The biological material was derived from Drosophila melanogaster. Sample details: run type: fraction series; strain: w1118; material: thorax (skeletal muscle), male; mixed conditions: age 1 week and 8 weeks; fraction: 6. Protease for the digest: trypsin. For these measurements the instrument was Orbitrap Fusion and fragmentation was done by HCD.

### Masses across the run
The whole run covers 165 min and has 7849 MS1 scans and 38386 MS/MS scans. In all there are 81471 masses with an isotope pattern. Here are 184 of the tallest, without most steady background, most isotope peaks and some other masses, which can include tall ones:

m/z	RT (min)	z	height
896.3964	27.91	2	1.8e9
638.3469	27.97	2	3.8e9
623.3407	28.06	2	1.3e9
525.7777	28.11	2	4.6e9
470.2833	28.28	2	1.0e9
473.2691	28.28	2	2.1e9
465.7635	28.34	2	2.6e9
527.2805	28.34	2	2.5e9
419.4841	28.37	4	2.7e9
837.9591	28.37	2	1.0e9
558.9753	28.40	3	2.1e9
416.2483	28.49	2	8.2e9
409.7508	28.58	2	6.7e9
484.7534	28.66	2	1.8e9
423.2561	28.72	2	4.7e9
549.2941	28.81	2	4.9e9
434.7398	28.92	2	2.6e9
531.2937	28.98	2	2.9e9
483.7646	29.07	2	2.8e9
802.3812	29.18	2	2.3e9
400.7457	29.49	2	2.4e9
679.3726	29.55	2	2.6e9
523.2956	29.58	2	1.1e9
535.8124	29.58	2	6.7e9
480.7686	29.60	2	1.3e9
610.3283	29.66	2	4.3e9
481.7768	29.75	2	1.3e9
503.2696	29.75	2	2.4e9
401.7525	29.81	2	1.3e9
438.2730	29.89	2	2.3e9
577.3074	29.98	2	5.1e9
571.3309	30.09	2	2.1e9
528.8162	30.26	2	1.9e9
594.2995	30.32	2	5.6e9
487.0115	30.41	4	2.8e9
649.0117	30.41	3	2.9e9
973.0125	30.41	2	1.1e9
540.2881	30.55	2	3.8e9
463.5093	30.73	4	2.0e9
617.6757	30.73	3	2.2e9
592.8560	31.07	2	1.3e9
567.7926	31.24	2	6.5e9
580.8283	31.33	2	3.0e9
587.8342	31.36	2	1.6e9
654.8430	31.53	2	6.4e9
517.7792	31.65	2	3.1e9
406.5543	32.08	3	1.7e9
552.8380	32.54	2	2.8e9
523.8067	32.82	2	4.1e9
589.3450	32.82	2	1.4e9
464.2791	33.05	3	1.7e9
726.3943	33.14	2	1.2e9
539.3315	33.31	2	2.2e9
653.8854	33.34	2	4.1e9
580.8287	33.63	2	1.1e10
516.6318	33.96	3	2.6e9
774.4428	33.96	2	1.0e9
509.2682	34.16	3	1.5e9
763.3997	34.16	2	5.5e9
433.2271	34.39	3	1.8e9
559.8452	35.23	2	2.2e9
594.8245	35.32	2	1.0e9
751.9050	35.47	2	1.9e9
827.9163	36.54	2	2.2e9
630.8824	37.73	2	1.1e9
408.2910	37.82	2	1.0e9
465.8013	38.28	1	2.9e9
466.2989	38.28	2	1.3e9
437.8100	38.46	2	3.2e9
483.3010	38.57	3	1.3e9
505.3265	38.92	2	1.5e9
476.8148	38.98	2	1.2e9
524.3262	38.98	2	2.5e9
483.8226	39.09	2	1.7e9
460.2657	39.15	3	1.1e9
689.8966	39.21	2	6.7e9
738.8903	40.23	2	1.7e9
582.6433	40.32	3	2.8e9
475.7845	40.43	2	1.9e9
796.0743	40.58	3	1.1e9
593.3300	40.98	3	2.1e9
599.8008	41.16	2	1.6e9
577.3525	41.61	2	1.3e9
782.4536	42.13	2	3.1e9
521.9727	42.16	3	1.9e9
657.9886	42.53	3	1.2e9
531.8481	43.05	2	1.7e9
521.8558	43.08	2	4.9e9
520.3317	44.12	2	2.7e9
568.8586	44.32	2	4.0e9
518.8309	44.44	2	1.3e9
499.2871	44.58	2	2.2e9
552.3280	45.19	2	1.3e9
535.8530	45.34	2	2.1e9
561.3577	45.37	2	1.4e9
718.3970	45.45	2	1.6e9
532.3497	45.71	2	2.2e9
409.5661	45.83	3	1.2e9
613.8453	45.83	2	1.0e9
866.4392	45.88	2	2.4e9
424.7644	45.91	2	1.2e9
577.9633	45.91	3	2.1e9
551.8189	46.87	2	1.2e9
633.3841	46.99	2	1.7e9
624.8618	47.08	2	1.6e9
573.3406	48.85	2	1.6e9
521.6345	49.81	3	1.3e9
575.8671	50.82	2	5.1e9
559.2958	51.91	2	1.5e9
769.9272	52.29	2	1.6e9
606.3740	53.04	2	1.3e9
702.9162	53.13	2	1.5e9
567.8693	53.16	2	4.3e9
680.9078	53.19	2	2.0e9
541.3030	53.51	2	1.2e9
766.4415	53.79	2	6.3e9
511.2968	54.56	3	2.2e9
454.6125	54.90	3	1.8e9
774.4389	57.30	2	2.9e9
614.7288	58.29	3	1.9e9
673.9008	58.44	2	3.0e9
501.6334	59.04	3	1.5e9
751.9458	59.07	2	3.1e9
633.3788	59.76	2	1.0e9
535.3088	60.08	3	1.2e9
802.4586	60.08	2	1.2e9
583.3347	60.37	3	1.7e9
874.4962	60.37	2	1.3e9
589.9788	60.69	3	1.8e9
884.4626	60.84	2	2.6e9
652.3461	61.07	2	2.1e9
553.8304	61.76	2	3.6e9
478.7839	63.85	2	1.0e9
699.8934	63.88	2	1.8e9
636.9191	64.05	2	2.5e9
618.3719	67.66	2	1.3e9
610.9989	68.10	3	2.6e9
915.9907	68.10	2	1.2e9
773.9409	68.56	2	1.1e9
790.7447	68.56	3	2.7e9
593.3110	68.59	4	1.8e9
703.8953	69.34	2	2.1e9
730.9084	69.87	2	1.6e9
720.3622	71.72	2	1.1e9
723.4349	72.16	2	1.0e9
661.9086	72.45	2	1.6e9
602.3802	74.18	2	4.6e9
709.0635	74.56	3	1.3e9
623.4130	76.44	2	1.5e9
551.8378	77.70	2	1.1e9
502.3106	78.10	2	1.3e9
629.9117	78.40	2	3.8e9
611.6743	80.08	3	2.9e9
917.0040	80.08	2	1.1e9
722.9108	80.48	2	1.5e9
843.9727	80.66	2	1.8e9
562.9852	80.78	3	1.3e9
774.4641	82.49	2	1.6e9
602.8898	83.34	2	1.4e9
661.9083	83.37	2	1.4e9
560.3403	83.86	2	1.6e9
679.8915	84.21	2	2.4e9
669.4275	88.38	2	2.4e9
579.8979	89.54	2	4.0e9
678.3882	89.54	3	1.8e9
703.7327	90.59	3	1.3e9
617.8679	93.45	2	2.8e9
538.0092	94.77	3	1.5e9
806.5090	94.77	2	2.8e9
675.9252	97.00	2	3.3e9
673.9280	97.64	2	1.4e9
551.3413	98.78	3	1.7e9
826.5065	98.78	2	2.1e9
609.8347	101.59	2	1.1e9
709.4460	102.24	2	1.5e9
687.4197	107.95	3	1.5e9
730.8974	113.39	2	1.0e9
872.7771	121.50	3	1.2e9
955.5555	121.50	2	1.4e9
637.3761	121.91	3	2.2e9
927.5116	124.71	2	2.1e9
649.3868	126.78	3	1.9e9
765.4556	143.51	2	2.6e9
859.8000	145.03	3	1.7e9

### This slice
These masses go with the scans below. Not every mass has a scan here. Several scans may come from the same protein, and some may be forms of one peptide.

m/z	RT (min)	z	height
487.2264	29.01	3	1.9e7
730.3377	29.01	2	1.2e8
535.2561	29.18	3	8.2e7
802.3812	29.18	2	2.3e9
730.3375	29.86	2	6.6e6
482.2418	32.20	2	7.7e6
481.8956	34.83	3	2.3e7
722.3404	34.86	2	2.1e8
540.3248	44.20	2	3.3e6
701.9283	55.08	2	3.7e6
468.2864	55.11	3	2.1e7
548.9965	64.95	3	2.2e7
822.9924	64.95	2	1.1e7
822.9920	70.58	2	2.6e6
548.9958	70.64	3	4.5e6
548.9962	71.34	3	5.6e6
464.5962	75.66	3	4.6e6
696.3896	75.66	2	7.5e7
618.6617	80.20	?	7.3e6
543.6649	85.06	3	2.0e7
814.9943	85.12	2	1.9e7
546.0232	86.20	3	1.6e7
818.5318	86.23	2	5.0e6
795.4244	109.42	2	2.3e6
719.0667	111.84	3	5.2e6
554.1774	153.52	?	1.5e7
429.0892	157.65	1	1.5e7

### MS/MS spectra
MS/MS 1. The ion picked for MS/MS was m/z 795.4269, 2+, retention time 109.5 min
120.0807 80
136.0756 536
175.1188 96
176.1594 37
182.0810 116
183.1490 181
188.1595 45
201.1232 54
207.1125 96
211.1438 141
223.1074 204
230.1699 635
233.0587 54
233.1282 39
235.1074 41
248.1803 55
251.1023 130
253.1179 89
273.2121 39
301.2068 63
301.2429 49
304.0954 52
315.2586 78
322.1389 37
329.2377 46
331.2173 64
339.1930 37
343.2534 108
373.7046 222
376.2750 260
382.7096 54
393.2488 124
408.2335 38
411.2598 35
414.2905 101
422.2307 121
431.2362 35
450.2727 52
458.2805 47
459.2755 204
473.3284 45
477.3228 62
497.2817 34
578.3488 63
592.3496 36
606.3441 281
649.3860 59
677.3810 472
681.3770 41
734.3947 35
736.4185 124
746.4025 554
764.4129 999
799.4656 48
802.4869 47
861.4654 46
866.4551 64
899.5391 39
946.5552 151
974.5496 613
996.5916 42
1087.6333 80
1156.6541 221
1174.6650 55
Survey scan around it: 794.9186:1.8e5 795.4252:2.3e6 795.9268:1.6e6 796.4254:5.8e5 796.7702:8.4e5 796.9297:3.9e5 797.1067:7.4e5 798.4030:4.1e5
Candidate: (+229.16)-TQFASPLISYAY (0.99)
Matched peaks:
182.08 y1 +Y
253.12 y2 +A
331.22 b1 +(+229.16)-T
459.28 b2 +Q
606.34 b3 +F
677.38 b4 +A
764.41 b5 +S
861.47 b6 +P
974.55 b7 +L
1087.63 b8 +I
1174.67 b9 +S
235.11 y2-H2O
746.40 b5-H2O
1156.65 b9-H2O
578.35 a3
649.39 a4
736.42 a5
946.56 a7
183.15 int. PL-CO
201.12 int. IS
211.14 int. PL
223.11 int. SY-CO
251.10 int. SY
322.14 int. SYA
411.26 int. SPLI
120.08 imm F
136.08 imm Y
230.17 intact tag

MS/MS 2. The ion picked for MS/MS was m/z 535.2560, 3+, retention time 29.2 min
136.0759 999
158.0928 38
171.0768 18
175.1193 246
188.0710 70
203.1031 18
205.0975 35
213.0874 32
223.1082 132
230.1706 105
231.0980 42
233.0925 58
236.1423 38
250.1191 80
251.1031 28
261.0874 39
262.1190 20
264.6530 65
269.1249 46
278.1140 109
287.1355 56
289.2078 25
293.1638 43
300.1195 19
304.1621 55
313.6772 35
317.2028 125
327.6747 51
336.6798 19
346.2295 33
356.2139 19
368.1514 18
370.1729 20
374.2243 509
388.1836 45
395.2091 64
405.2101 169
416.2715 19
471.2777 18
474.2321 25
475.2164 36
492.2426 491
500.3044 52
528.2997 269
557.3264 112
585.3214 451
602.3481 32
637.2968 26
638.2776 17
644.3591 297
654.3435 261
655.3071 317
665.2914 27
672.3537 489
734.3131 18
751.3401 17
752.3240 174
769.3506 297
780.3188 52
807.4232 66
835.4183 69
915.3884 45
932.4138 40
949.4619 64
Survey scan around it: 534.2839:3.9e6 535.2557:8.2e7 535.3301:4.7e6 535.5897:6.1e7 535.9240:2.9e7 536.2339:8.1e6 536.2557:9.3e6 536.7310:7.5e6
Candidate: (+229.16)-SGPGGSYNYSTER (0.99)
Matched peaks:
175.12 y1 +R
304.16 y2 +E
405.21 y3 +T
492.24 y4 +S
655.31 y5 +Y
769.35 y6 +N
932.41 y7 +Y
317.20 b1 +(+229.16)-S
374.22 b2 +G
471.28 b3 +P
528.30 b4 +G
585.32 b5 +G
672.35 b6 +S
835.42 b7 +Y
949.46 b8 +N
158.09 y1-NH3
287.14 y2-NH3
388.18 y3-NH3
474.23 y4-H2O
475.22 y4-NH3
637.30 y5-H2O
638.28 y5-NH3
751.34 y6-H2O
752.32 y6-NH3
915.39 y7-NH3
356.21 b2-H2O
654.34 b6-H2O
289.21 a1
346.23 a2
500.30 a4
557.33 a5
644.36 a6
807.42 a7
203.10 int. TE-CO
213.09 int. TE-H2O
223.11 int. SY-CO
231.10 int. TE
233.09 int. SY-H2O
250.12 int. YN-CO
251.10 int. SY
269.12 int. GPGG
278.11 int. YN
136.08 imm Y
230.17 intact tag

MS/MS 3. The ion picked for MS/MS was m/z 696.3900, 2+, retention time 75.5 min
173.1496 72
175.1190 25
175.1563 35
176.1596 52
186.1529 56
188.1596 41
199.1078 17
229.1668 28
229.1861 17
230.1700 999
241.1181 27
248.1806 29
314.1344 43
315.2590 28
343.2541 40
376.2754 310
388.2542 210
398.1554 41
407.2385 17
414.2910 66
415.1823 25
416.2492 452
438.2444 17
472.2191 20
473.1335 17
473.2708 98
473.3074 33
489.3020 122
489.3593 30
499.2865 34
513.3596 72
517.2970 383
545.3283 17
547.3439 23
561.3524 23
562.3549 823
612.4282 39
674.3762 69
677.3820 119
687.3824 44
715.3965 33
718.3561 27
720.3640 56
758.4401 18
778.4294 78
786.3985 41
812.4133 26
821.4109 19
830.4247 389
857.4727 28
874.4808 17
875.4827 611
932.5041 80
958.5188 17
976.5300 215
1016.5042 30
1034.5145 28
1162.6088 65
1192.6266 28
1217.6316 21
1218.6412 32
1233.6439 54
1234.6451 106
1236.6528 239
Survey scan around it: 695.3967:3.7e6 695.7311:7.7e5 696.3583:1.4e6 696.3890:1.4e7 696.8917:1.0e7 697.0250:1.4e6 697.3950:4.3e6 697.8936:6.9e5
Candidate: (+229.16)-WTPTDWK(+229.16) (0.99)
Matched peaks:
376.28 y1 +K(+229.16)
562.35 y2 +W
677.38 y3 +D
778.43 y4 +T
875.48 y5 +P
438.24 y5(2+)
976.53 y6 +T
416.25 b1 +(+229.16)-W
517.30 b2 +T
715.40 b4 +PT
830.42 b5 +D
1016.50 b6 +W
545.33 y2-NH3
857.47 y5-H2O
958.52 y6-H2O
499.29 b2-H2O
812.41 b5-H2O
388.25 a1
489.30 a2
687.38 precursor-H2O(2+)
199.11 int. TP
314.13 int. PTD
415.18 int. TPTD
230.17 intact tag

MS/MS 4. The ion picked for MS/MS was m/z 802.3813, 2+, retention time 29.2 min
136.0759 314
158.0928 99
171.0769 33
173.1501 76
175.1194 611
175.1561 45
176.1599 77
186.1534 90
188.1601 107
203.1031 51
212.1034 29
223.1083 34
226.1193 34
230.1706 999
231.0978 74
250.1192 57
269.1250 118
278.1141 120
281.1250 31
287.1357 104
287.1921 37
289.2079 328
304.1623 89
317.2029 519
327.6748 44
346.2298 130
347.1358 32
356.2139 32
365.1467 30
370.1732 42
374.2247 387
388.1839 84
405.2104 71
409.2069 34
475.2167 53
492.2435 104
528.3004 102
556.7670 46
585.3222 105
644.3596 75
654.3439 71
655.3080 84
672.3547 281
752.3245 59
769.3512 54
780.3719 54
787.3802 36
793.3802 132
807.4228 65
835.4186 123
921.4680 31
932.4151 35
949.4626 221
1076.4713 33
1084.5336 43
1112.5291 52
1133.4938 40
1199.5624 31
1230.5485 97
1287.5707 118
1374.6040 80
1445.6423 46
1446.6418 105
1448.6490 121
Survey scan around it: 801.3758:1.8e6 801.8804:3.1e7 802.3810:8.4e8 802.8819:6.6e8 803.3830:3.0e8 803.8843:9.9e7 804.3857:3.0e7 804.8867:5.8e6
The same neutral mass as scan 2, in a different charge state and at about the same time. Recurring here: that scan's b8, y1, y2, y3, y4, y5, y6 and y7.
Candidate: (+229.16)-SGPGGSYNYSTER (0.99)
Matched peaks:
175.12 y1 +R
304.16 y2 +E
405.21 y3 +T
492.24 y4 +S
655.31 y5 +Y
769.35 y6 +N
932.42 y7 +Y
1076.47 y9 +GS
1133.49 y10 +G
1230.55 y11 +P
1287.57 y12 +G
317.20 b1 +(+229.16)-S
374.22 b2 +G
528.30 b4 +PG
585.32 b5 +G
672.35 b6 +S
835.42 b7 +Y
949.46 b8 +N
1112.53 b9 +Y
1199.56 b10 +S
158.09 y1-NH3
287.14 y2-NH3
388.18 y3-NH3
475.22 y4-NH3
752.32 y6-NH3
356.21 b2-H2O
654.34 b6-H2O
289.21 a1
346.23 a2
644.36 a6
807.42 a7
921.47 a8
1084.53 a9
793.38 precursor-H2O(2+)
203.10 int. TE-CO
212.10 int. GPG
231.10 int. TE
250.12 int. YN-CO
269.13 int. GPGG
278.11 int. YN
347.14 int. SYN-H2O
365.15 int. SYN
136.08 imm Y
230.17 intact tag

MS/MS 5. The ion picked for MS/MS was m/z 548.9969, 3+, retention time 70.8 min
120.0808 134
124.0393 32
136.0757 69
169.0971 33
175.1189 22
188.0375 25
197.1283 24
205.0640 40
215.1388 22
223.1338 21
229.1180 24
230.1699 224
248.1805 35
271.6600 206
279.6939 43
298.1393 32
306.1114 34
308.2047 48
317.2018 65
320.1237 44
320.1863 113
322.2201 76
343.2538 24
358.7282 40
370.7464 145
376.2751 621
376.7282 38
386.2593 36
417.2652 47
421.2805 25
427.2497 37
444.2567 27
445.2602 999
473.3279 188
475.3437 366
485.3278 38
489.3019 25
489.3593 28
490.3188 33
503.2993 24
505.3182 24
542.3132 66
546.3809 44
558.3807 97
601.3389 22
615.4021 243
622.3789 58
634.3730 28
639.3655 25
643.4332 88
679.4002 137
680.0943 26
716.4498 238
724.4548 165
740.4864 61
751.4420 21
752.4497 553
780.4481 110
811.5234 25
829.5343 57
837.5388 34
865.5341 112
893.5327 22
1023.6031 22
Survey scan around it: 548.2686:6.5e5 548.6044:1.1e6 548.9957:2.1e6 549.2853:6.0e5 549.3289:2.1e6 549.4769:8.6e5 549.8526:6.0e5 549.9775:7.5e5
Candidate: (+229.16)-SQPPLLTGM(+15.99)VK(+229.16) (0.99)
Matched peaks:
376.28 y1 +K(+229.16)
475.34 y2 +V
622.38 y3 +M(+15.99)
679.40 y4 +G
780.45 y5 +T
893.53 y6 +L
317.20 b1 +(+229.16)-S
445.26 b2 +Q
542.31 b3 +P
639.37 b4 +P
752.45 b5 +L
865.53 b6 +L
1023.60 b8 +TG
558.38 y3-CH4SO
615.40 y4-CH4SO
716.45 y5-CH4SO
829.53 y6-CH4SO
427.25 b2-H2O
417.27 a2
724.45 a5
837.54 a6
197.13 int. LT-H2O
205.06 int. GM(+15.99)
215.14 int. LT
306.11 int. TGM(+15.99)
421.28 int. PPLL
230.17 intact tag

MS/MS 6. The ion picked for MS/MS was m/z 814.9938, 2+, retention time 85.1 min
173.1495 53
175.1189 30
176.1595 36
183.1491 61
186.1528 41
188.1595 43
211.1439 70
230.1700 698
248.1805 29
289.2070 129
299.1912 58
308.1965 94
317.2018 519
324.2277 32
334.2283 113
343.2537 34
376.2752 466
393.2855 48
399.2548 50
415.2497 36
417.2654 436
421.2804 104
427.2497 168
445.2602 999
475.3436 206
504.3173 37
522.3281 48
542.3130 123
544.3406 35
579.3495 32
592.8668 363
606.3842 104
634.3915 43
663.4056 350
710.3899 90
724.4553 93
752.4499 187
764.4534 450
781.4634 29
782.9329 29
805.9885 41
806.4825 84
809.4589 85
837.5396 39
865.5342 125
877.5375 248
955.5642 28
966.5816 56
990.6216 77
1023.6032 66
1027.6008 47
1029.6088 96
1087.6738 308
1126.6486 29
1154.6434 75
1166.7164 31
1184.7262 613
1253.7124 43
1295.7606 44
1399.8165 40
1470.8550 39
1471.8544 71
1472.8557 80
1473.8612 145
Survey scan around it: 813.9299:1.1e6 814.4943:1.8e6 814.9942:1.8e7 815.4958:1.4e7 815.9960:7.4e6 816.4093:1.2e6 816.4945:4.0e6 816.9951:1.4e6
Relative to scan 5, this peptide measures about 16.00 Da lighter. Shared peaks include that scan's b1, b2, b3, b5, b6, b8, y1 and y2. Moved by the same mass: scan 5's y3 to 606.38, y4 to 663.41, y5 to 764.45, y6 to 877.54.
Candidate: (+229.16)-SQPPLLTGMVK(+229.16) (0.99)
Matched peaks:
376.28 y1 +K(+229.16)
475.34 y2 +V
606.38 y3 +M
663.41 y4 +G
764.45 y5 +T
877.54 y6 +L
990.62 y7 +L
1087.67 y8 +P
544.34 y8(2+)
1184.73 y9 +P
592.87 y9(2+)
317.20 b1 +(+229.16)-S
445.26 b2 +Q
542.31 b3 +P
752.45 b5 +PL
865.53 b6 +L
966.58 b7 +T
1023.60 b8 +G
1154.64 b9 +M
1253.71 b10 +V
1166.72 y9-H2O
1295.76 y10-NH3
427.25 b2-H2O
289.21 a1
417.27 a2
724.46 a5
837.54 a6
1126.65 a9
805.99 precursor-H2O(2+)
806.48 precursor-NH3(2+)
183.15 int. PL-CO
211.14 int. PL
308.20 int. PPL
324.23 int. PLL
421.28 int. PPLL
522.33 int. PPLLT
579.35 int. PPLLTG
230.17 intact tag

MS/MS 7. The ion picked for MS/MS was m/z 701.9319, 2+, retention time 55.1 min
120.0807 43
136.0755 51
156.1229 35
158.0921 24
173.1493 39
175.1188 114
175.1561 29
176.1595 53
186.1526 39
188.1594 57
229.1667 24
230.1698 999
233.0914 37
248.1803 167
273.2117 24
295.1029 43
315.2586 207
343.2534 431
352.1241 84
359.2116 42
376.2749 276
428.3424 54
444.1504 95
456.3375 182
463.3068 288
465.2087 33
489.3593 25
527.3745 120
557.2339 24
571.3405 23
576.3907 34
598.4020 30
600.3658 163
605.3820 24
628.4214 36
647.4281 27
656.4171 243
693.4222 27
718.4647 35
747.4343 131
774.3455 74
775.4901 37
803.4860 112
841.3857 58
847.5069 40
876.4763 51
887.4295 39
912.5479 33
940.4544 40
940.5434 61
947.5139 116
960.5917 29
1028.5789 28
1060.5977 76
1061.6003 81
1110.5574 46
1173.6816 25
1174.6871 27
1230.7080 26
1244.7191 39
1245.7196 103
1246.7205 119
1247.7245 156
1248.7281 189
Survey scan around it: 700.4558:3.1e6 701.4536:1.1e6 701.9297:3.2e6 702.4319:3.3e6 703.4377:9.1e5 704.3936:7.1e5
Candidate: (+229.16)-LIAEFHSK(+229.16) (0.90)
Matched peaks:
376.27 y1 +K(+229.16)
463.31 y2 +S
600.37 y3 +H
747.43 y4 +F
876.48 y5 +E
947.51 y6 +A
1060.60 y7 +I
343.25 b1 +(+229.16)-L
456.34 b2 +I
527.37 b3 +A
656.42 b4 +E
803.49 b5 +F
940.54 b6 +H
315.26 a1
428.34 a2
628.42 a4
775.49 a5
912.55 a6
120.08 imm F
230.17 intact tag
1061.60 y7+i

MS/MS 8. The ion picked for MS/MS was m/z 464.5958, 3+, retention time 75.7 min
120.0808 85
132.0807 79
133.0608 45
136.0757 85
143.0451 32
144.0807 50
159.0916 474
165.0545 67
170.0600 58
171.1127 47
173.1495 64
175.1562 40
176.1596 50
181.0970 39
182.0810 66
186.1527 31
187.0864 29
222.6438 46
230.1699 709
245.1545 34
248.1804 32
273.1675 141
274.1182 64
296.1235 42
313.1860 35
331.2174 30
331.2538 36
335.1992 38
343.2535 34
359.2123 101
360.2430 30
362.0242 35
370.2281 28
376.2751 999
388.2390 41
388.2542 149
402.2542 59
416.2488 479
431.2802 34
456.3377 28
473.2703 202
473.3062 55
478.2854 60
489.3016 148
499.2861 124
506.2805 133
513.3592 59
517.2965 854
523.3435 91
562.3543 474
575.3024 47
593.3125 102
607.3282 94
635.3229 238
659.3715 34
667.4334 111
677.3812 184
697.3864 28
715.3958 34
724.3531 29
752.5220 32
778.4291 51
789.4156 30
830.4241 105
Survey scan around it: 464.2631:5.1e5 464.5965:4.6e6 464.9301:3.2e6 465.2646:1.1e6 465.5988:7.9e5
The same neutral mass as scan 3, in a different charge state and at about the same time. Shared peaks include scan 3's b1, b2, b4, b5, y1, y2, y3 and y4.
Candidate: (+229.16)-WTPTDWK(+229.16) (0.99)
Matched peaks:
376.28 y1 +K(+229.16)
562.35 y2 +W
677.38 y3 +D
778.43 y4 +T
416.25 b1 +(+229.16)-W
517.30 b2 +T
715.40 b4 +PT
830.42 b5 +D
273.17 y2-NH3(2+)
659.37 y3-H2O
499.29 b2-H2O
697.39 b4-H2O
388.25 a1
489.30 a2
159.09 imm W
230.17 intact tag

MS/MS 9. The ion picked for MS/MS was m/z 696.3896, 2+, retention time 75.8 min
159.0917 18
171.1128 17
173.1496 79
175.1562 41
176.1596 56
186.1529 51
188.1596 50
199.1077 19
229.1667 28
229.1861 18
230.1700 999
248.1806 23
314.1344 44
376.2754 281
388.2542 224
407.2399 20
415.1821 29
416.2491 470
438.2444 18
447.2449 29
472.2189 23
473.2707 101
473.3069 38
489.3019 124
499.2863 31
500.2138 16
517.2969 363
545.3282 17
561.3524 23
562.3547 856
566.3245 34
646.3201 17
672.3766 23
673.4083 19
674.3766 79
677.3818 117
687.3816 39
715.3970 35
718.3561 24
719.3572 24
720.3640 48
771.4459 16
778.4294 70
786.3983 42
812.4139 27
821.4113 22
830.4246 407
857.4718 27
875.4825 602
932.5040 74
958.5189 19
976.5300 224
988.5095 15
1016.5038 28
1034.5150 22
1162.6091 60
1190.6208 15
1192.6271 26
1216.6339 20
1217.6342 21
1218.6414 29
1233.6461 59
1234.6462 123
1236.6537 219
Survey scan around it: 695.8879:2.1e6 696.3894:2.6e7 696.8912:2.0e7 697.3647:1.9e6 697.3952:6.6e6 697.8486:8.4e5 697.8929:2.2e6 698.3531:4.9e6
Same precursor as scan 3 and at about the same time. Recurring here: scan 3's b6, y1, y2, y3, y4, y5, y5(2+) and y6.
Candidate: (+229.16)-WTPTDWK(+229.16) (0.99)
Matched peaks:
376.28 y1 +K(+229.16)
562.35 y2 +W
677.38 y3 +D
778.43 y4 +T
875.48 y5 +P
438.24 y5(2+)
976.53 y6 +T
416.25 b1 +(+229.16)-W
517.30 b2 +T
715.40 b4 +PT
830.42 b5 +D
1016.50 b6 +W
545.33 y2-NH3
857.47 y5-H2O
958.52 y6-H2O
499.29 b2-H2O
812.41 b5-H2O
388.25 a1
489.30 a2
988.51 a6
687.38 precursor-H2O(2+)
171.11 int. TP-CO
199.11 int. TP
314.13 int. PTD
415.18 int. TPTD
500.21 int. PTDW
159.09 imm W
230.17 intact tag

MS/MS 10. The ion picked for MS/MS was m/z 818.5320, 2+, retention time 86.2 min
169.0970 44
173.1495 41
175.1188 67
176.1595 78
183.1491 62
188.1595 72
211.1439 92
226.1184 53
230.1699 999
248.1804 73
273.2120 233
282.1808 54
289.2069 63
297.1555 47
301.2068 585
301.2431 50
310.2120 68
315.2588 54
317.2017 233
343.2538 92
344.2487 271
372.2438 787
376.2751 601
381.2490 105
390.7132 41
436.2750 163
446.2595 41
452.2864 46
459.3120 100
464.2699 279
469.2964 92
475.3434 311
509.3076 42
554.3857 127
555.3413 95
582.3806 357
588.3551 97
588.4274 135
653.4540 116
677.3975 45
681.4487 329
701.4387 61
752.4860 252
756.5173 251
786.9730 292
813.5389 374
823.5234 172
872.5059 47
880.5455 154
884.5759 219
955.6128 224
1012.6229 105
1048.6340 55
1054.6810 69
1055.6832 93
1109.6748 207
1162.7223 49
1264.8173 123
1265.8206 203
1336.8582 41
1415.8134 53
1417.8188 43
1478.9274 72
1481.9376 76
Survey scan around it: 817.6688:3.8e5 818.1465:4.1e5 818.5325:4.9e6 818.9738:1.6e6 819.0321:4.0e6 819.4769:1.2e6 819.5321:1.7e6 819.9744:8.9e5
Candidate: (+229.16)-AAPLVAAGPAIVK(+229.16) (0.99)
Matched peaks:
376.28 y1 +K(+229.16)
475.34 y2 +V
588.43 y3 +I
756.52 y5 +PA
813.54 y6 +G
884.58 y7 +A
955.61 y8 +A
1054.68 y9 +V
1264.82 y11 +PL
301.21 b1 +(+229.16)-A
372.24 b2 +A
469.30 b3 +P
582.38 b4 +L
681.45 b5 +V
752.49 b6 +A
823.52 b7 +A
880.55 b8 +G
1048.63 b10 +PA
273.21 a1
344.25 a2
554.39 a4
653.45 a5
169.10 int. AP
183.15 int. PL-CO
211.14 int. PL
226.12 int. AGP
282.18 int. APL
297.16 int. AAGP
310.21 int. PLV
381.25 int. APLV
452.29 int. PLVAA
509.31 int. PLVAAG
230.17 intact tag

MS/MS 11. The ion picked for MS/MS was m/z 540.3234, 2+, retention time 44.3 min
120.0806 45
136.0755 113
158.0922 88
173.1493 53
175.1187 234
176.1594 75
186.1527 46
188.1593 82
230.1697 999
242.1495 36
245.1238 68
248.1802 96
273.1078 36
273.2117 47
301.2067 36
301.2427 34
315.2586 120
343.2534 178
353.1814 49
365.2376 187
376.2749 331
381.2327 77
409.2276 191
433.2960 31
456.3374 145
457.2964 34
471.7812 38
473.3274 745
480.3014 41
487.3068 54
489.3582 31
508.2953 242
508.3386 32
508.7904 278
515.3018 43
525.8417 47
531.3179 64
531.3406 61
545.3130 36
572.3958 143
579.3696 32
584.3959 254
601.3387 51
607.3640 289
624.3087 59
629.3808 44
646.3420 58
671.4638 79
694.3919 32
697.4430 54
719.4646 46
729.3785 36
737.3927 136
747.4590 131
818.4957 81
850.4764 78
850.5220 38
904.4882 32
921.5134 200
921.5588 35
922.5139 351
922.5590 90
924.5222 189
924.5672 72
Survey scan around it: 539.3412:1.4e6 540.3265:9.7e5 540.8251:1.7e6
Candidate: (+229.16)-LIQYASR (0.99)
Matched peaks:
175.12 y1 +R
624.31 y5
737.39 y6 +I
343.25 b1 +(+229.16)-L
456.34 b2 +I
584.40 b3 +Q
747.46 b4 +Y
818.50 b5 +A
158.09 y1-NH3
245.12 y2-NH3
315.26 a1
719.46 a4
531.32 precursor-H2O(2+)
136.08 imm Y
230.17 intact tag

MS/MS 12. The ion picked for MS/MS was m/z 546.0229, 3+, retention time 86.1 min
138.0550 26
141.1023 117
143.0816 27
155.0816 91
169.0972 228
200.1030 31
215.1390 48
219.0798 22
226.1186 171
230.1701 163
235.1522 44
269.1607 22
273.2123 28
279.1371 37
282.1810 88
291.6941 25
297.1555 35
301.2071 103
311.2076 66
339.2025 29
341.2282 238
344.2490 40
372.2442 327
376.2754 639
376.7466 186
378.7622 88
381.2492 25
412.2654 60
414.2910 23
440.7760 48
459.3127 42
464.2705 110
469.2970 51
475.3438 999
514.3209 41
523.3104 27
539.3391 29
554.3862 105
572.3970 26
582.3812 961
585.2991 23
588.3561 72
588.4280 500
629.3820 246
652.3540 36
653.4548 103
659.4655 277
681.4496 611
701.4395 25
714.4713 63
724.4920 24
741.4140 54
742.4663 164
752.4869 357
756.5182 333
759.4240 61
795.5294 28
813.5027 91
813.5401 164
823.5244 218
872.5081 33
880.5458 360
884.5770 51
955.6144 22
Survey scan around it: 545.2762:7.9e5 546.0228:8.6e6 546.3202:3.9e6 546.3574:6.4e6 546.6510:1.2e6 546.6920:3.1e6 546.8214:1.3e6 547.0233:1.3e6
Same neutral mass as scan 10, in a different charge state and at about the same time. Recurring here: that scan's b8, y1, y2, y3, y5, y6, y7 and y8.
Candidate: (+229.16)-AAPLVAAGPAIVK(+229.16) (0.99)
Matched peaks:
376.28 y1 +K(+229.16)
475.34 y2 +V
588.43 y3 +I
659.47 y4 +A
756.52 y5 +P
378.76 y5(2+)
813.54 y6 +G
884.58 y7 +A
955.61 y8 +A
301.21 b1 +(+229.16)-A
372.24 b2 +A
469.30 b3 +P
582.38 b4 +L
681.45 b5 +V
752.49 b6 +A
823.52 b7 +A
880.55 b8 +G
273.21 a1
344.25 a2
554.39 a4
653.45 a5
724.49 a6
795.53 a7
141.10 int. AP-CO
143.08 int. AA
155.08 int. GP
169.10 int. AP
200.10 int. AAG
226.12 int. AGP
282.18 int. APL
297.16 int. AAGP
339.20 int. GPAI
381.25 int. APLV
230.17 intact tag

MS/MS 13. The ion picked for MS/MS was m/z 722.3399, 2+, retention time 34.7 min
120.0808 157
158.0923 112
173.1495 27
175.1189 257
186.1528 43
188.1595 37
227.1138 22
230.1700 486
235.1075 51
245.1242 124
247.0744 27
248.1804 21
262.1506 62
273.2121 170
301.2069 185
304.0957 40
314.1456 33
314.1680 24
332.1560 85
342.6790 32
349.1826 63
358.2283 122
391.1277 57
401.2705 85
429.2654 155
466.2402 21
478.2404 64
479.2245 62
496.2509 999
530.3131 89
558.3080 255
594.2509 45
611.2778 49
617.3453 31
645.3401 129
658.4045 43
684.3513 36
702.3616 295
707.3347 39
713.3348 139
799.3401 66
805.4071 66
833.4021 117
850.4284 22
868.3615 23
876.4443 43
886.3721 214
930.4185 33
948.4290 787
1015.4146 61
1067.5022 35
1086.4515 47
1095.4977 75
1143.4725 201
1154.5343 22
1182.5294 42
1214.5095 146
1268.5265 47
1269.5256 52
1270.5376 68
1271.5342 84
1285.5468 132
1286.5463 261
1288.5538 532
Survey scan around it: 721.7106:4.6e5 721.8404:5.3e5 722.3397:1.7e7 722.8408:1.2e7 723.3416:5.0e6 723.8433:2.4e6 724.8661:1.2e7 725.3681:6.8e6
Candidate: (+229.16)-AGAESGMDFSSR (0.99)
Matched peaks:
175.12 y1 +R
262.15 y2 +S
349.18 y3 +S
496.25 y4 +F
611.28 y5 +D
799.34 y7 +GM
886.37 y8 +S
1015.41 y9 +E
1086.45 y10 +A
1143.47 y11 +G
301.21 b1 +(+229.16)-A
358.23 b2 +G
429.27 b3 +A
558.31 b4 +E
645.34 b5 +S
702.36 b6 +G
833.40 b7 +M
948.43 b8 +D
1095.50 b9 +F
1182.53 b10 +S
158.09 y1-NH3
245.12 y2-NH3
332.16 y3-NH3
478.24 y4-H2O
479.22 y4-NH3
594.25 y5-NH3
868.36 y8-H2O
684.35 b6-H2O
930.42 b8-H2O
273.21 a1
401.27 a3
530.31 a4
617.35 a5
805.41 a7
1067.50 a9
1154.53 a10
713.33 precursor-H2O(2+)
235.11 int. FS
247.07 int. MD
304.10 int. GMD
391.13 int. SGMD
120.08 imm F
230.17 intact tag

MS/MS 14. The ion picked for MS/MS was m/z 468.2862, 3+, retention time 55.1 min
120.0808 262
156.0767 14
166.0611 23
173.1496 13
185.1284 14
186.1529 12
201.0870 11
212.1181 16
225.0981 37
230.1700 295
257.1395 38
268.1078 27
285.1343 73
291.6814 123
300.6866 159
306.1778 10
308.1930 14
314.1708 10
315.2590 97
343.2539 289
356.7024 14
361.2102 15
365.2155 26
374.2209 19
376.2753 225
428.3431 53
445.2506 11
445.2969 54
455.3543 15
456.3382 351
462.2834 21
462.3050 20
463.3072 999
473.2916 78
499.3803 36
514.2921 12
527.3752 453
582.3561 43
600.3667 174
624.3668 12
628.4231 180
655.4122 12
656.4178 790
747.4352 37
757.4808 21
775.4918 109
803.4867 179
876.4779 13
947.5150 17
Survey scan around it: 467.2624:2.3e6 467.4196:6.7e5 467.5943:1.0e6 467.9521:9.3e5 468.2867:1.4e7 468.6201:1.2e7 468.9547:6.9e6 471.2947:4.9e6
The same neutral mass as scan 7, in a different charge state and at about the same time. The peaks in common include that scan's b4, b5, y1, y2, y3, y4, y5 and y6.
Candidate: (+229.16)-LIAEFHSK(+229.16) (0.99)
Matched peaks:
376.28 y1 +K(+229.16)
463.31 y2 +S
600.37 y3 +H
300.69 y3(2+)
747.44 y4 +F
374.22 y4(2+)
876.48 y5 +E
947.52 y6 +A
343.25 b1 +(+229.16)-L
456.34 b2 +I
527.38 b3 +A
656.42 b4 +E
803.49 b5 +F
514.29 b7(2+) +HS
445.30 y2-H2O
582.36 y3-H2O
291.68 y3-H2O(2+)
365.22 y4-H2O(2+)
315.26 a1
428.34 a2
499.38 a3
628.42 a4
775.49 a5
462.28 precursor-H2O(3+)
185.13 int. IA
201.09 int. AE
225.10 int. HS
257.14 int. FH-CO
285.13 int. FH
314.17 int. IAE
120.08 imm F
230.17 intact tag

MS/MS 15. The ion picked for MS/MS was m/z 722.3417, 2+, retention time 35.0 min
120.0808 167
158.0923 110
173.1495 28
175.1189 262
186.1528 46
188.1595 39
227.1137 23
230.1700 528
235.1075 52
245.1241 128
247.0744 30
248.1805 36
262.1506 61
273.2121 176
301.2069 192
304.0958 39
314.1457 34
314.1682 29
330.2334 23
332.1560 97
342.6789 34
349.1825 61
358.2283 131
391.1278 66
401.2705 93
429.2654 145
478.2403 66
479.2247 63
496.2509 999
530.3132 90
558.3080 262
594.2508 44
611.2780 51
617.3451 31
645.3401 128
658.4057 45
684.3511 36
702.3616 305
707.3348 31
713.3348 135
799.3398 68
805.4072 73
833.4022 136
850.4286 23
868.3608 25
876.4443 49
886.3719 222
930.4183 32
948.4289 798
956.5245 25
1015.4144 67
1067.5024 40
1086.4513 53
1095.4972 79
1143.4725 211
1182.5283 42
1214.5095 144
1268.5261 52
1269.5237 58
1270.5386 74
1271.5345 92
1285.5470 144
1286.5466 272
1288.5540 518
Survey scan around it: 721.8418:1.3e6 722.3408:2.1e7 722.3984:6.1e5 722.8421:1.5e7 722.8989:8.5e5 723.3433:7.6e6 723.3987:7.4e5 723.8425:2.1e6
The same precursor as scan 13 and at about the same time. The peaks in common include scan 13's y3, y4, y5, y7, y8, y9, y10 and y11.
Candidate: (+229.16)-AGAESGMDFSSR (0.99)
Matched peaks:
175.12 y1 +R
262.15 y2 +S
349.18 y3 +S
496.25 y4 +F
611.28 y5 +D
799.34 y7 +GM
886.37 y8 +S
1015.41 y9 +E
1086.45 y10 +A
1143.47 y11 +G
301.21 b1 +(+229.16)-A
358.23 b2 +G
429.27 b3 +A
558.31 b4 +E
645.34 b5 +S
702.36 b6 +G
833.40 b7 +M
948.43 b8 +D
1095.50 b9 +F
1182.53 b10 +S
158.09 y1-NH3
245.12 y2-NH3
332.16 y3-NH3
478.24 y4-H2O
479.22 y4-NH3
594.25 y5-NH3
868.36 y8-H2O
684.35 b6-H2O
930.42 b8-H2O
273.21 a1
330.23 a2
401.27 a3
530.31 a4
617.35 a5
805.41 a7
1067.50 a9
713.33 precursor-H2O(2+)
235.11 int. FS
247.07 int. MD
304.10 int. GMD
391.13 int. SGMD
120.08 imm F
230.17 intact tag

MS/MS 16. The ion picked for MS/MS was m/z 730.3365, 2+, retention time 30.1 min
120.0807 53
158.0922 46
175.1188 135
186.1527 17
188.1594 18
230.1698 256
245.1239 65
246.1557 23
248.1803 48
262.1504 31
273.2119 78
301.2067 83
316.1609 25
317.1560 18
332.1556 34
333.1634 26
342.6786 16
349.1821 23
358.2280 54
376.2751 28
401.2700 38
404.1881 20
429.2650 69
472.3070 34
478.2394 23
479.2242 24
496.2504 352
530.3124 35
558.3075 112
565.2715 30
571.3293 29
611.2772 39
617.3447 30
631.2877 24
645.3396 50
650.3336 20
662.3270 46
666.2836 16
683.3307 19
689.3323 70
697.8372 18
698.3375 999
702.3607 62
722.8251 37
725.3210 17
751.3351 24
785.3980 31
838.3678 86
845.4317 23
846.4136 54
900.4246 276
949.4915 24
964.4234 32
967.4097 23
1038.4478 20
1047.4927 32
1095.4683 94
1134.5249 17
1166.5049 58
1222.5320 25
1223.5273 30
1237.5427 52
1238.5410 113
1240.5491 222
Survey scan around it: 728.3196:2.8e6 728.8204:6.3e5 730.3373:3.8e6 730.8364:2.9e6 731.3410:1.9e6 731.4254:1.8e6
Relative to scan 15, the neutral mass is about 15.99 Da heavier. Shared peaks include scan 15's b4, b5, b6, y1, y2, y3, y4 and y5. Shifted by that mass: that scan's b8 to 964.42.
Candidate: (+229.16)-AGAESGM(+15.99)DFSSR (0.99)
Matched peaks:
175.12 y1 +R
262.15 y2 +S
349.18 y3 +S
496.25 y4 +F
611.28 y5 +D
301.21 b1 +(+229.16)-A
358.23 b2 +G
429.27 b3 +A
558.31 b4 +E
645.34 b5 +S
702.36 b6 +G
964.42 b8 +M(+15.99)D
158.09 y1-NH3
245.12 y2-NH3
332.16 y3-NH3
478.24 y4-H2O
479.22 y4-NH3
751.34 y7-CH4SO
838.37 y8-CH4SO
967.41 y9-CH4SO
1038.45 y10-CH4SO
1095.47 y11-CH4SO
785.40 b7-CH4SO
900.42 b8-CH4SO
1047.49 b9-CH4SO
1134.52 b10-CH4SO
273.21 a1
401.27 a3
530.31 a4
617.34 a5
698.34 precursor-CH4SO(2+)
120.08 imm F
230.17 intact tag

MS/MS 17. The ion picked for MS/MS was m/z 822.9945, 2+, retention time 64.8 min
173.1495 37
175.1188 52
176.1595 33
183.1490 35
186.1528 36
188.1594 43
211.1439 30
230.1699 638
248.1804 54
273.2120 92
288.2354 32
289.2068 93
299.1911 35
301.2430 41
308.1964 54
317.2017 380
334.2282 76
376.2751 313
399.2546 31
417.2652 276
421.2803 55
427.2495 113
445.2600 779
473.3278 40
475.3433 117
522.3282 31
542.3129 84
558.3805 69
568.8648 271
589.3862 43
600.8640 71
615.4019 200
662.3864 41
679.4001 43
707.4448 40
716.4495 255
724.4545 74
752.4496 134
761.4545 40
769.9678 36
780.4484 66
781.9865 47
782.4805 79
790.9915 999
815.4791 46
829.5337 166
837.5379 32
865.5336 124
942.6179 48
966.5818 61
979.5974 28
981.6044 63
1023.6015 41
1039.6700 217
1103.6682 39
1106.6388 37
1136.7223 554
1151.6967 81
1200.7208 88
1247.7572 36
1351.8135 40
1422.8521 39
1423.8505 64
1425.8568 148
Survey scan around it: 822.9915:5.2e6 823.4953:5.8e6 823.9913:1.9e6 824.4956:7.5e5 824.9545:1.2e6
Same neutral mass as scan 5, in a different charge state, but 6 min earlier. Recurring here: scan 5's b3, b5, b6, b8, y1, y2, y4 and y5.
Candidate: (+229.16)-SQPPLLTGM(+15.99)VK(+229.16) (0.99)
Matched peaks:
376.28 y1 +K(+229.16)
475.34 y2 +V
679.40 y4 +GM(+15.99)
780.45 y5 +T
1103.67 y8 +PLL
1200.72 y9 +P
600.86 y9(2+)
317.20 b1 +(+229.16)-S
445.26 b2 +Q
542.31 b3 +P
752.45 b5 +PL
865.53 b6 +L
966.58 b7 +T
1023.60 b8 +G
558.38 y3-CH4SO
615.40 y4-CH4SO
716.45 y5-CH4SO
829.53 y6-CH4SO
942.62 y7-CH4SO
1039.67 y8-CH4SO
1136.72 y9-CH4SO
568.86 y9-CH4SO(2+)
427.25 b2-H2O
1106.64 b9-CH4SO
289.21 a1
417.27 a2
724.45 a5
837.54 a6
790.99 precursor-CH4SO(2+)
308.20 int. PPL
421.28 int. PPLL
522.33 int. PPLLT
230.17 intact tag

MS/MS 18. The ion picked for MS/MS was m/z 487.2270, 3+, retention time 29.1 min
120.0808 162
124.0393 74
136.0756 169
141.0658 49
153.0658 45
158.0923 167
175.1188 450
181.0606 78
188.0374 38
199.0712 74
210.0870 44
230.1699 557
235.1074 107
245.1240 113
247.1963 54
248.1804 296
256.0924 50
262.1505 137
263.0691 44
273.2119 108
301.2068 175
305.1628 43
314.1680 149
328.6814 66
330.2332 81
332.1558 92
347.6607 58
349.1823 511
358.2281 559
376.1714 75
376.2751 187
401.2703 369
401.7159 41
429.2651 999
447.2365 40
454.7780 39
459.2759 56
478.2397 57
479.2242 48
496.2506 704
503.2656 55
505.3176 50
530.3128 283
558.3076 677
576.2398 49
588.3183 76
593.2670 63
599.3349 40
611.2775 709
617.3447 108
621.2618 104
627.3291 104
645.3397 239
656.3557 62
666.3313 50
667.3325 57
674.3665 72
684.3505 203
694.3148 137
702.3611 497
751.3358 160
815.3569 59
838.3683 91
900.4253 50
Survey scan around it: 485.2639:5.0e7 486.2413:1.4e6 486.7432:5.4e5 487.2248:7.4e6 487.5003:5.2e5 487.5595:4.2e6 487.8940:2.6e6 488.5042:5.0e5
The same neutral mass as scan 16, in a different charge state. Shared peaks include that scan's b4, b5, b6, y1, y2, y3, y4 and y5.
Candidate: (+229.16)-AGAESGM(+15.99)DFSSR (0.99)
Matched peaks:
175.12 y1 +R
262.15 y2 +S
349.18 y3 +S
496.25 y4 +F
611.28 y5 +D
301.21 b1 +(+229.16)-A
358.23 b2 +G
429.27 b3 +A
558.31 b4 +E
645.34 b5 +S
702.36 b6 +G
158.09 y1-NH3
245.12 y2-NH3
332.16 y3-NH3
478.24 y4-H2O
479.22 y4-NH3
593.27 y5-H2O
694.31 y6-CH4SO
751.34 y7-CH4SO
838.37 y8-CH4SO
627.33 b5-H2O
684.35 b6-H2O
900.43 b8-CH4SO
273.21 a1
330.23 a2
401.27 a3
530.31 a4
617.34 a5
674.37 a6
235.11 int. FS
263.07 int. M(+15.99)D
120.08 imm F
230.17 intact tag

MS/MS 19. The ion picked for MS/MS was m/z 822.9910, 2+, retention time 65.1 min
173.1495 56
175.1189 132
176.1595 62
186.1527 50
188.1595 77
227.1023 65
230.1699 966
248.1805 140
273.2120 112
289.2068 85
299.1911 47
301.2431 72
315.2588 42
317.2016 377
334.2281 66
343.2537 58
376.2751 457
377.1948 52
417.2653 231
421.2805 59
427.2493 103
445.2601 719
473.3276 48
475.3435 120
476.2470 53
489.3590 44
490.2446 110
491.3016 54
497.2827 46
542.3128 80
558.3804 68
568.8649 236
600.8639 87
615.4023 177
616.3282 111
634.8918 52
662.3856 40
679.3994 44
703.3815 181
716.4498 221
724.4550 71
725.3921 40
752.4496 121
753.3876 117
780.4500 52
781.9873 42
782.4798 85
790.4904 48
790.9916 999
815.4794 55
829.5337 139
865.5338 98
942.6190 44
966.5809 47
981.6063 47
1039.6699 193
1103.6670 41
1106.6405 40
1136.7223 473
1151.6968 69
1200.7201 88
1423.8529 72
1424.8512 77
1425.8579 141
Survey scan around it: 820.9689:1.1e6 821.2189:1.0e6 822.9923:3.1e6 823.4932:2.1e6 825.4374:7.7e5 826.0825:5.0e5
The same neutral mass as scan 5, at another charge, but 6 min earlier. Recurring here: scan 5's b2, b3, b5, b6, y1, y2, y4 and y5.
Candidate: (+229.16)-SQPPLLTGM(+15.99)VK(+229.16) (0.99)
Matched peaks:
376.28 y1 +K(+229.16)
475.34 y2 +V
679.40 y4 +GM(+15.99)
780.45 y5 +T
1103.67 y8 +PLL
1200.72 y9 +P
600.86 y9(2+)
317.20 b1 +(+229.16)-S
445.26 b2 +Q
542.31 b3 +P
752.45 b5 +PL
865.53 b6 +L
966.58 b7 +T
558.38 y3-CH4SO
615.40 y4-CH4SO
716.45 y5-CH4SO
829.53 y6-CH4SO
942.62 y7-CH4SO
1039.67 y8-CH4SO
1136.72 y9-CH4SO
568.86 y9-CH4SO(2+)
427.25 b2-H2O
1106.64 b9-CH4SO
289.21 a1
417.27 a2
724.46 a5
790.99 precursor-CH4SO(2+)
421.28 int. PPLL
230.17 intact tag

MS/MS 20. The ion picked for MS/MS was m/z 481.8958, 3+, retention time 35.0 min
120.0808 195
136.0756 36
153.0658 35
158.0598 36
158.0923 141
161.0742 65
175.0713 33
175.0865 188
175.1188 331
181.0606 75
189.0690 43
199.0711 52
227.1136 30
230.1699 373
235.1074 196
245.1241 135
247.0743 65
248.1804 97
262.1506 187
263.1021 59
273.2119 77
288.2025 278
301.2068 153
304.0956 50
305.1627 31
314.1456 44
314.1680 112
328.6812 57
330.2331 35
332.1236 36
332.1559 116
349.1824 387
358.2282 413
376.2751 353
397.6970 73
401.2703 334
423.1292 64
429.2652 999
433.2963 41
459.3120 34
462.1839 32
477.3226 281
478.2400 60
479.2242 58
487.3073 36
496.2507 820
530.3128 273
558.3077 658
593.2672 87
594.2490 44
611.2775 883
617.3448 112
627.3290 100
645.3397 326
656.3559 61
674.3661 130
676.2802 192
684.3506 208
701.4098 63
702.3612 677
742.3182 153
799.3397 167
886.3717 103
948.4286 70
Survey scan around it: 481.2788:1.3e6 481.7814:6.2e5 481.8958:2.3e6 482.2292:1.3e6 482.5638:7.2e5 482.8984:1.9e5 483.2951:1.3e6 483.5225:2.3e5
The same neutral mass as scan 13, in a different charge state and at about the same time. Recurring here: that scan's b8, y1, y2, y3, y4, y5, y7 and y8.
Candidate: (+229.16)-AGAESGMDFSSR (0.99)
Matched peaks:
175.12 y1 +R
262.15 y2 +S
349.18 y3 +S
496.25 y4 +F
611.28 y5 +D
742.32 y6 +M
799.34 y7 +G
886.37 y8 +S
301.21 b1 +(+229.16)-A
358.23 b2 +G
429.27 b3 +A
558.31 b4 +E
645.34 b5 +S
702.36 b6 +G
948.43 b8 +MD
158.09 y1-NH3
245.12 y2-NH3
332.16 y3-NH3
478.24 y4-H2O
479.22 y4-NH3
593.27 y5-H2O
594.25 y5-NH3
627.33 b5-H2O
684.35 b6-H2O
273.21 a1
330.23 a2
401.27 a3
530.31 a4
617.34 a5
674.37 a6
161.07 int. GM-CO
175.07 int. SS
189.07 int. GM
235.11 int. FS
247.07 int. MD
263.10 int. DF
304.10 int. GMD
120.08 imm F
230.17 intact tag

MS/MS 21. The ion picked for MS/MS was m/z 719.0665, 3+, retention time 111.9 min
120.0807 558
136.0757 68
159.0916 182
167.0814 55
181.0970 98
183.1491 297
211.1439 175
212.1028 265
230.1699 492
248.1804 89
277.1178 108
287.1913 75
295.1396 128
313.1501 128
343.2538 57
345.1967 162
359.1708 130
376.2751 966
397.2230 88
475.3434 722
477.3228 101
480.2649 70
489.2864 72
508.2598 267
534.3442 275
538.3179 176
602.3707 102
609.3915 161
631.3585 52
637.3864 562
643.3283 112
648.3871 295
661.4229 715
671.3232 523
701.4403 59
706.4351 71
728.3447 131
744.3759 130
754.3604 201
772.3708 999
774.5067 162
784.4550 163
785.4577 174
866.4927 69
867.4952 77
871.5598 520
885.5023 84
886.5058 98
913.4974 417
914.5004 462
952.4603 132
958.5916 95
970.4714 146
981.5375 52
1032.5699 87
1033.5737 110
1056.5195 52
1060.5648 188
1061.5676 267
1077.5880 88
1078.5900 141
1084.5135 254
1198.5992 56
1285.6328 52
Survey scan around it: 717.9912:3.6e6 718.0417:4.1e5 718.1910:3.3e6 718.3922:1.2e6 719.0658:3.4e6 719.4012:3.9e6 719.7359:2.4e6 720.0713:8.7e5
Candidate: (+229.16)-DYYTPTNLSPLWVK(+229.16) (0.99)
Matched peaks:
376.28 y1 +K(+229.16)
475.34 y2 +V
661.42 y3 +W
774.51 y4 +L
871.56 y5 +P
958.59 y6 +S
345.20 b1 +(+229.16)-D
508.26 b2 +Y
671.32 b3 +Y
772.37 b4 +T
970.47 b6 +PT
1084.51 b7 +N
754.36 b4-H2O
952.46 b6-H2O
480.26 a2
643.33 a3
744.38 a4
1056.52 a7
183.15 int. PL-CO
211.14 int. PL
295.14 int. PTN-H2O
313.15 int. PTN
397.22 int. PLW
136.08 imm Y
159.09 imm W
230.17 intact tag

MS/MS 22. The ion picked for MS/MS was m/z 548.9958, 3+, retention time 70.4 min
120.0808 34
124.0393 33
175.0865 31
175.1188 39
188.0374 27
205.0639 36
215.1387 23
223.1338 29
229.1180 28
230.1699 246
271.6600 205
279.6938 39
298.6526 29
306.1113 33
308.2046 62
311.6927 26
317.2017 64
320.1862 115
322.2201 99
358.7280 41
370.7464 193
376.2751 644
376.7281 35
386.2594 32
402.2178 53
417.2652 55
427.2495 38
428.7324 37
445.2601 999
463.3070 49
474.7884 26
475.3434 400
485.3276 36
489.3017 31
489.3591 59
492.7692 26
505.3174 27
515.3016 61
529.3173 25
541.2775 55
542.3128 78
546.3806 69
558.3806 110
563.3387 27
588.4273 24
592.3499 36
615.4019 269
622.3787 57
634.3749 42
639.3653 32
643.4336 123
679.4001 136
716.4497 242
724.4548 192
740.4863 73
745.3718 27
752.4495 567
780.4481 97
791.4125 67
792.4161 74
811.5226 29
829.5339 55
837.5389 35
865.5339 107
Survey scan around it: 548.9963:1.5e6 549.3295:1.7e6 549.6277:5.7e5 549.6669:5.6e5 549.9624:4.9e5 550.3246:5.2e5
Same neutral mass as scan 19, at another charge, but 5 min later. Recurring here: that scan's b2, b3, b5, b6, y1, y2, y4 and y5.
Candidate: (+229.16)-SQPPLLTGM(+15.99)VK(+229.16) (0.99)
Matched peaks:
376.28 y1 +K(+229.16)
475.34 y2 +V
622.38 y3 +M(+15.99)
311.69 y3(2+)
679.40 y4 +G
780.45 y5 +T
317.20 b1 +(+229.16)-S
445.26 b2 +Q
542.31 b3 +P
639.37 b4 +P
752.45 b5 +L
865.53 b6 +L
558.38 y3-CH4SO
279.69 y3-CH4SO(2+)
615.40 y4-CH4SO
716.45 y5-CH4SO
829.53 y6-CH4SO
592.35 y9-NH3(2+)
427.25 b2-H2O
417.27 a2
724.45 a5
837.54 a6
205.06 int. GM(+15.99)
215.14 int. LT
306.11 int. TGM(+15.99)
230.17 intact tag

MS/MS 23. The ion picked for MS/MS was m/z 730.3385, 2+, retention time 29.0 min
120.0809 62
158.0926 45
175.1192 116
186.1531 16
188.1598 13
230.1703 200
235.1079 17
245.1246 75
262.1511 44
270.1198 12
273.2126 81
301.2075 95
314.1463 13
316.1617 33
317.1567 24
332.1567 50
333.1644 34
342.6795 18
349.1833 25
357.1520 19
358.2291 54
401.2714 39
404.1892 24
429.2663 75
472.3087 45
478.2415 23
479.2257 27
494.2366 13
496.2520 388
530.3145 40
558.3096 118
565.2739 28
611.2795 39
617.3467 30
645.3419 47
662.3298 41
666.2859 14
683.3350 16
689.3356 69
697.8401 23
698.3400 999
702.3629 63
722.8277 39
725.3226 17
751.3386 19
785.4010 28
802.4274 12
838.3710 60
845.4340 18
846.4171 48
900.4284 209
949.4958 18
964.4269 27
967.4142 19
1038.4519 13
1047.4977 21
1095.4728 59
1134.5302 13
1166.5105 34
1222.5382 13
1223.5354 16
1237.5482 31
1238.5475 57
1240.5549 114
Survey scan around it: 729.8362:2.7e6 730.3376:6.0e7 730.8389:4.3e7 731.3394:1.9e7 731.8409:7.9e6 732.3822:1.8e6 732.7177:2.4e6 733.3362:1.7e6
The same neutral mass as scan 18, in a different charge state and at about the same time. Recurring here: scan 18's b4, b5, b6, y1, y2, y3, y4 and y5.
Candidate: (+229.16)-AGAESGM(+15.99)DFSSR (0.99)
Matched peaks:
175.12 y1 +R
262.15 y2 +S
349.18 y3 +S
496.25 y4 +F
611.28 y5 +D
301.21 b1 +(+229.16)-A
358.23 b2 +G
429.27 b3 +A
558.31 b4 +E
645.34 b5 +S
702.36 b6 +G
964.43 b8 +M(+15.99)D
158.09 y1-NH3
245.12 y2-NH3
332.16 y3-NH3
478.24 y4-H2O
479.23 y4-NH3
751.34 y7-CH4SO
838.37 y8-CH4SO
967.41 y9-CH4SO
1038.45 y10-CH4SO
1095.47 y11-CH4SO
785.40 b7-CH4SO
900.43 b8-CH4SO
1047.50 b9-CH4SO
1134.53 b10-CH4SO
273.21 a1
401.27 a3
530.31 a4
617.35 a5
698.34 precursor-CH4SO(2+)
120.08 imm F
230.17 intact tag

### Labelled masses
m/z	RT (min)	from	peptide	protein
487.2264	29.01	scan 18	(+229.16)-AGAESGM(+15.99)DFSSR	Treh
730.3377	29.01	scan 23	(+229.16)-AGAESGM(+15.99)DFSSR	Treh
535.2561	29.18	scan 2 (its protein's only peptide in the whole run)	(+229.16)-SGPGGSYNYSTER	fau (rests on one peptide)
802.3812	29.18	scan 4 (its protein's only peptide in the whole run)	(+229.16)-SGPGGSYNYSTER	fau (rests on one peptide)
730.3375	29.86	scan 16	(+229.16)-AGAESGM(+15.99)DFSSR	Treh
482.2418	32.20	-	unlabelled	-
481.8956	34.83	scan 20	(+229.16)-AGAESGMDFSSR	Treh
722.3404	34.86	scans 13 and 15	(+229.16)-AGAESGMDFSSR	Treh
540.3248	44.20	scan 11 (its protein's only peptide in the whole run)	(+229.16)-LIQYASR	Pex11ab (rests on one peptide)
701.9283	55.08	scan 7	(+229.16)-LIAEFHSK(+229.16)	Treh
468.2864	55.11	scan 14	(+229.16)-LIAEFHSK(+229.16)	Treh
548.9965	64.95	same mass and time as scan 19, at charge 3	(+229.16)-SQPPLLTGM(+15.99)VK(+229.16)	Treh
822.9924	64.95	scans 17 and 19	(+229.16)-SQPPLLTGM(+15.99)VK(+229.16)	Treh
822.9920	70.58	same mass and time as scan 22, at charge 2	(+229.16)-SQPPLLTGM(+15.99)VK(+229.16)	Treh
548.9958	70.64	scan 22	(+229.16)-SQPPLLTGM(+15.99)VK(+229.16)	Treh
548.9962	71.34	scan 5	(+229.16)-SQPPLLTGM(+15.99)VK(+229.16)	Treh
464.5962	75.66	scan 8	(+229.16)-WTPTDWK(+229.16)	Treh
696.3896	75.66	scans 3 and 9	(+229.16)-WTPTDWK(+229.16)	Treh
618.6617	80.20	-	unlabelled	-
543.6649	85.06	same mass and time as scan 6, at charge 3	(+229.16)-SQPPLLTGMVK(+229.16)	Treh
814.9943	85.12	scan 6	(+229.16)-SQPPLLTGMVK(+229.16)	Treh
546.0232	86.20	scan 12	(+229.16)-AAPLVAAGPAIVK(+229.16)	Ccp84Ag
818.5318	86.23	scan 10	(+229.16)-AAPLVAAGPAIVK(+229.16)	Ccp84Ag
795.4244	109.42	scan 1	(+229.16)-TQFASPLISYAY	Ccp84Ag
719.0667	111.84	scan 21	(+229.16)-DYYTPTNLSPLWVK(+229.16)	Treh
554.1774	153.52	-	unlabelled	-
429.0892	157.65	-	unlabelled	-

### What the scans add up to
- Scans 1, 10 and 12: 2 peptides of RE04513p (Ccp84Ag, Q8MRD2). These scans cover residues 182-206 of its 206 residues.
- Scans 3, 5, 6, 7, 8, 9, 13, 14, 15, 16, 17, 18, 19, 20, 21, 22 and 23: 5 peptides of Trehalase (Treh, Q9W2M2). These scans cover residues 129-135, 247-257, 336-347, 383-390 and 435-448 of its 596 residues.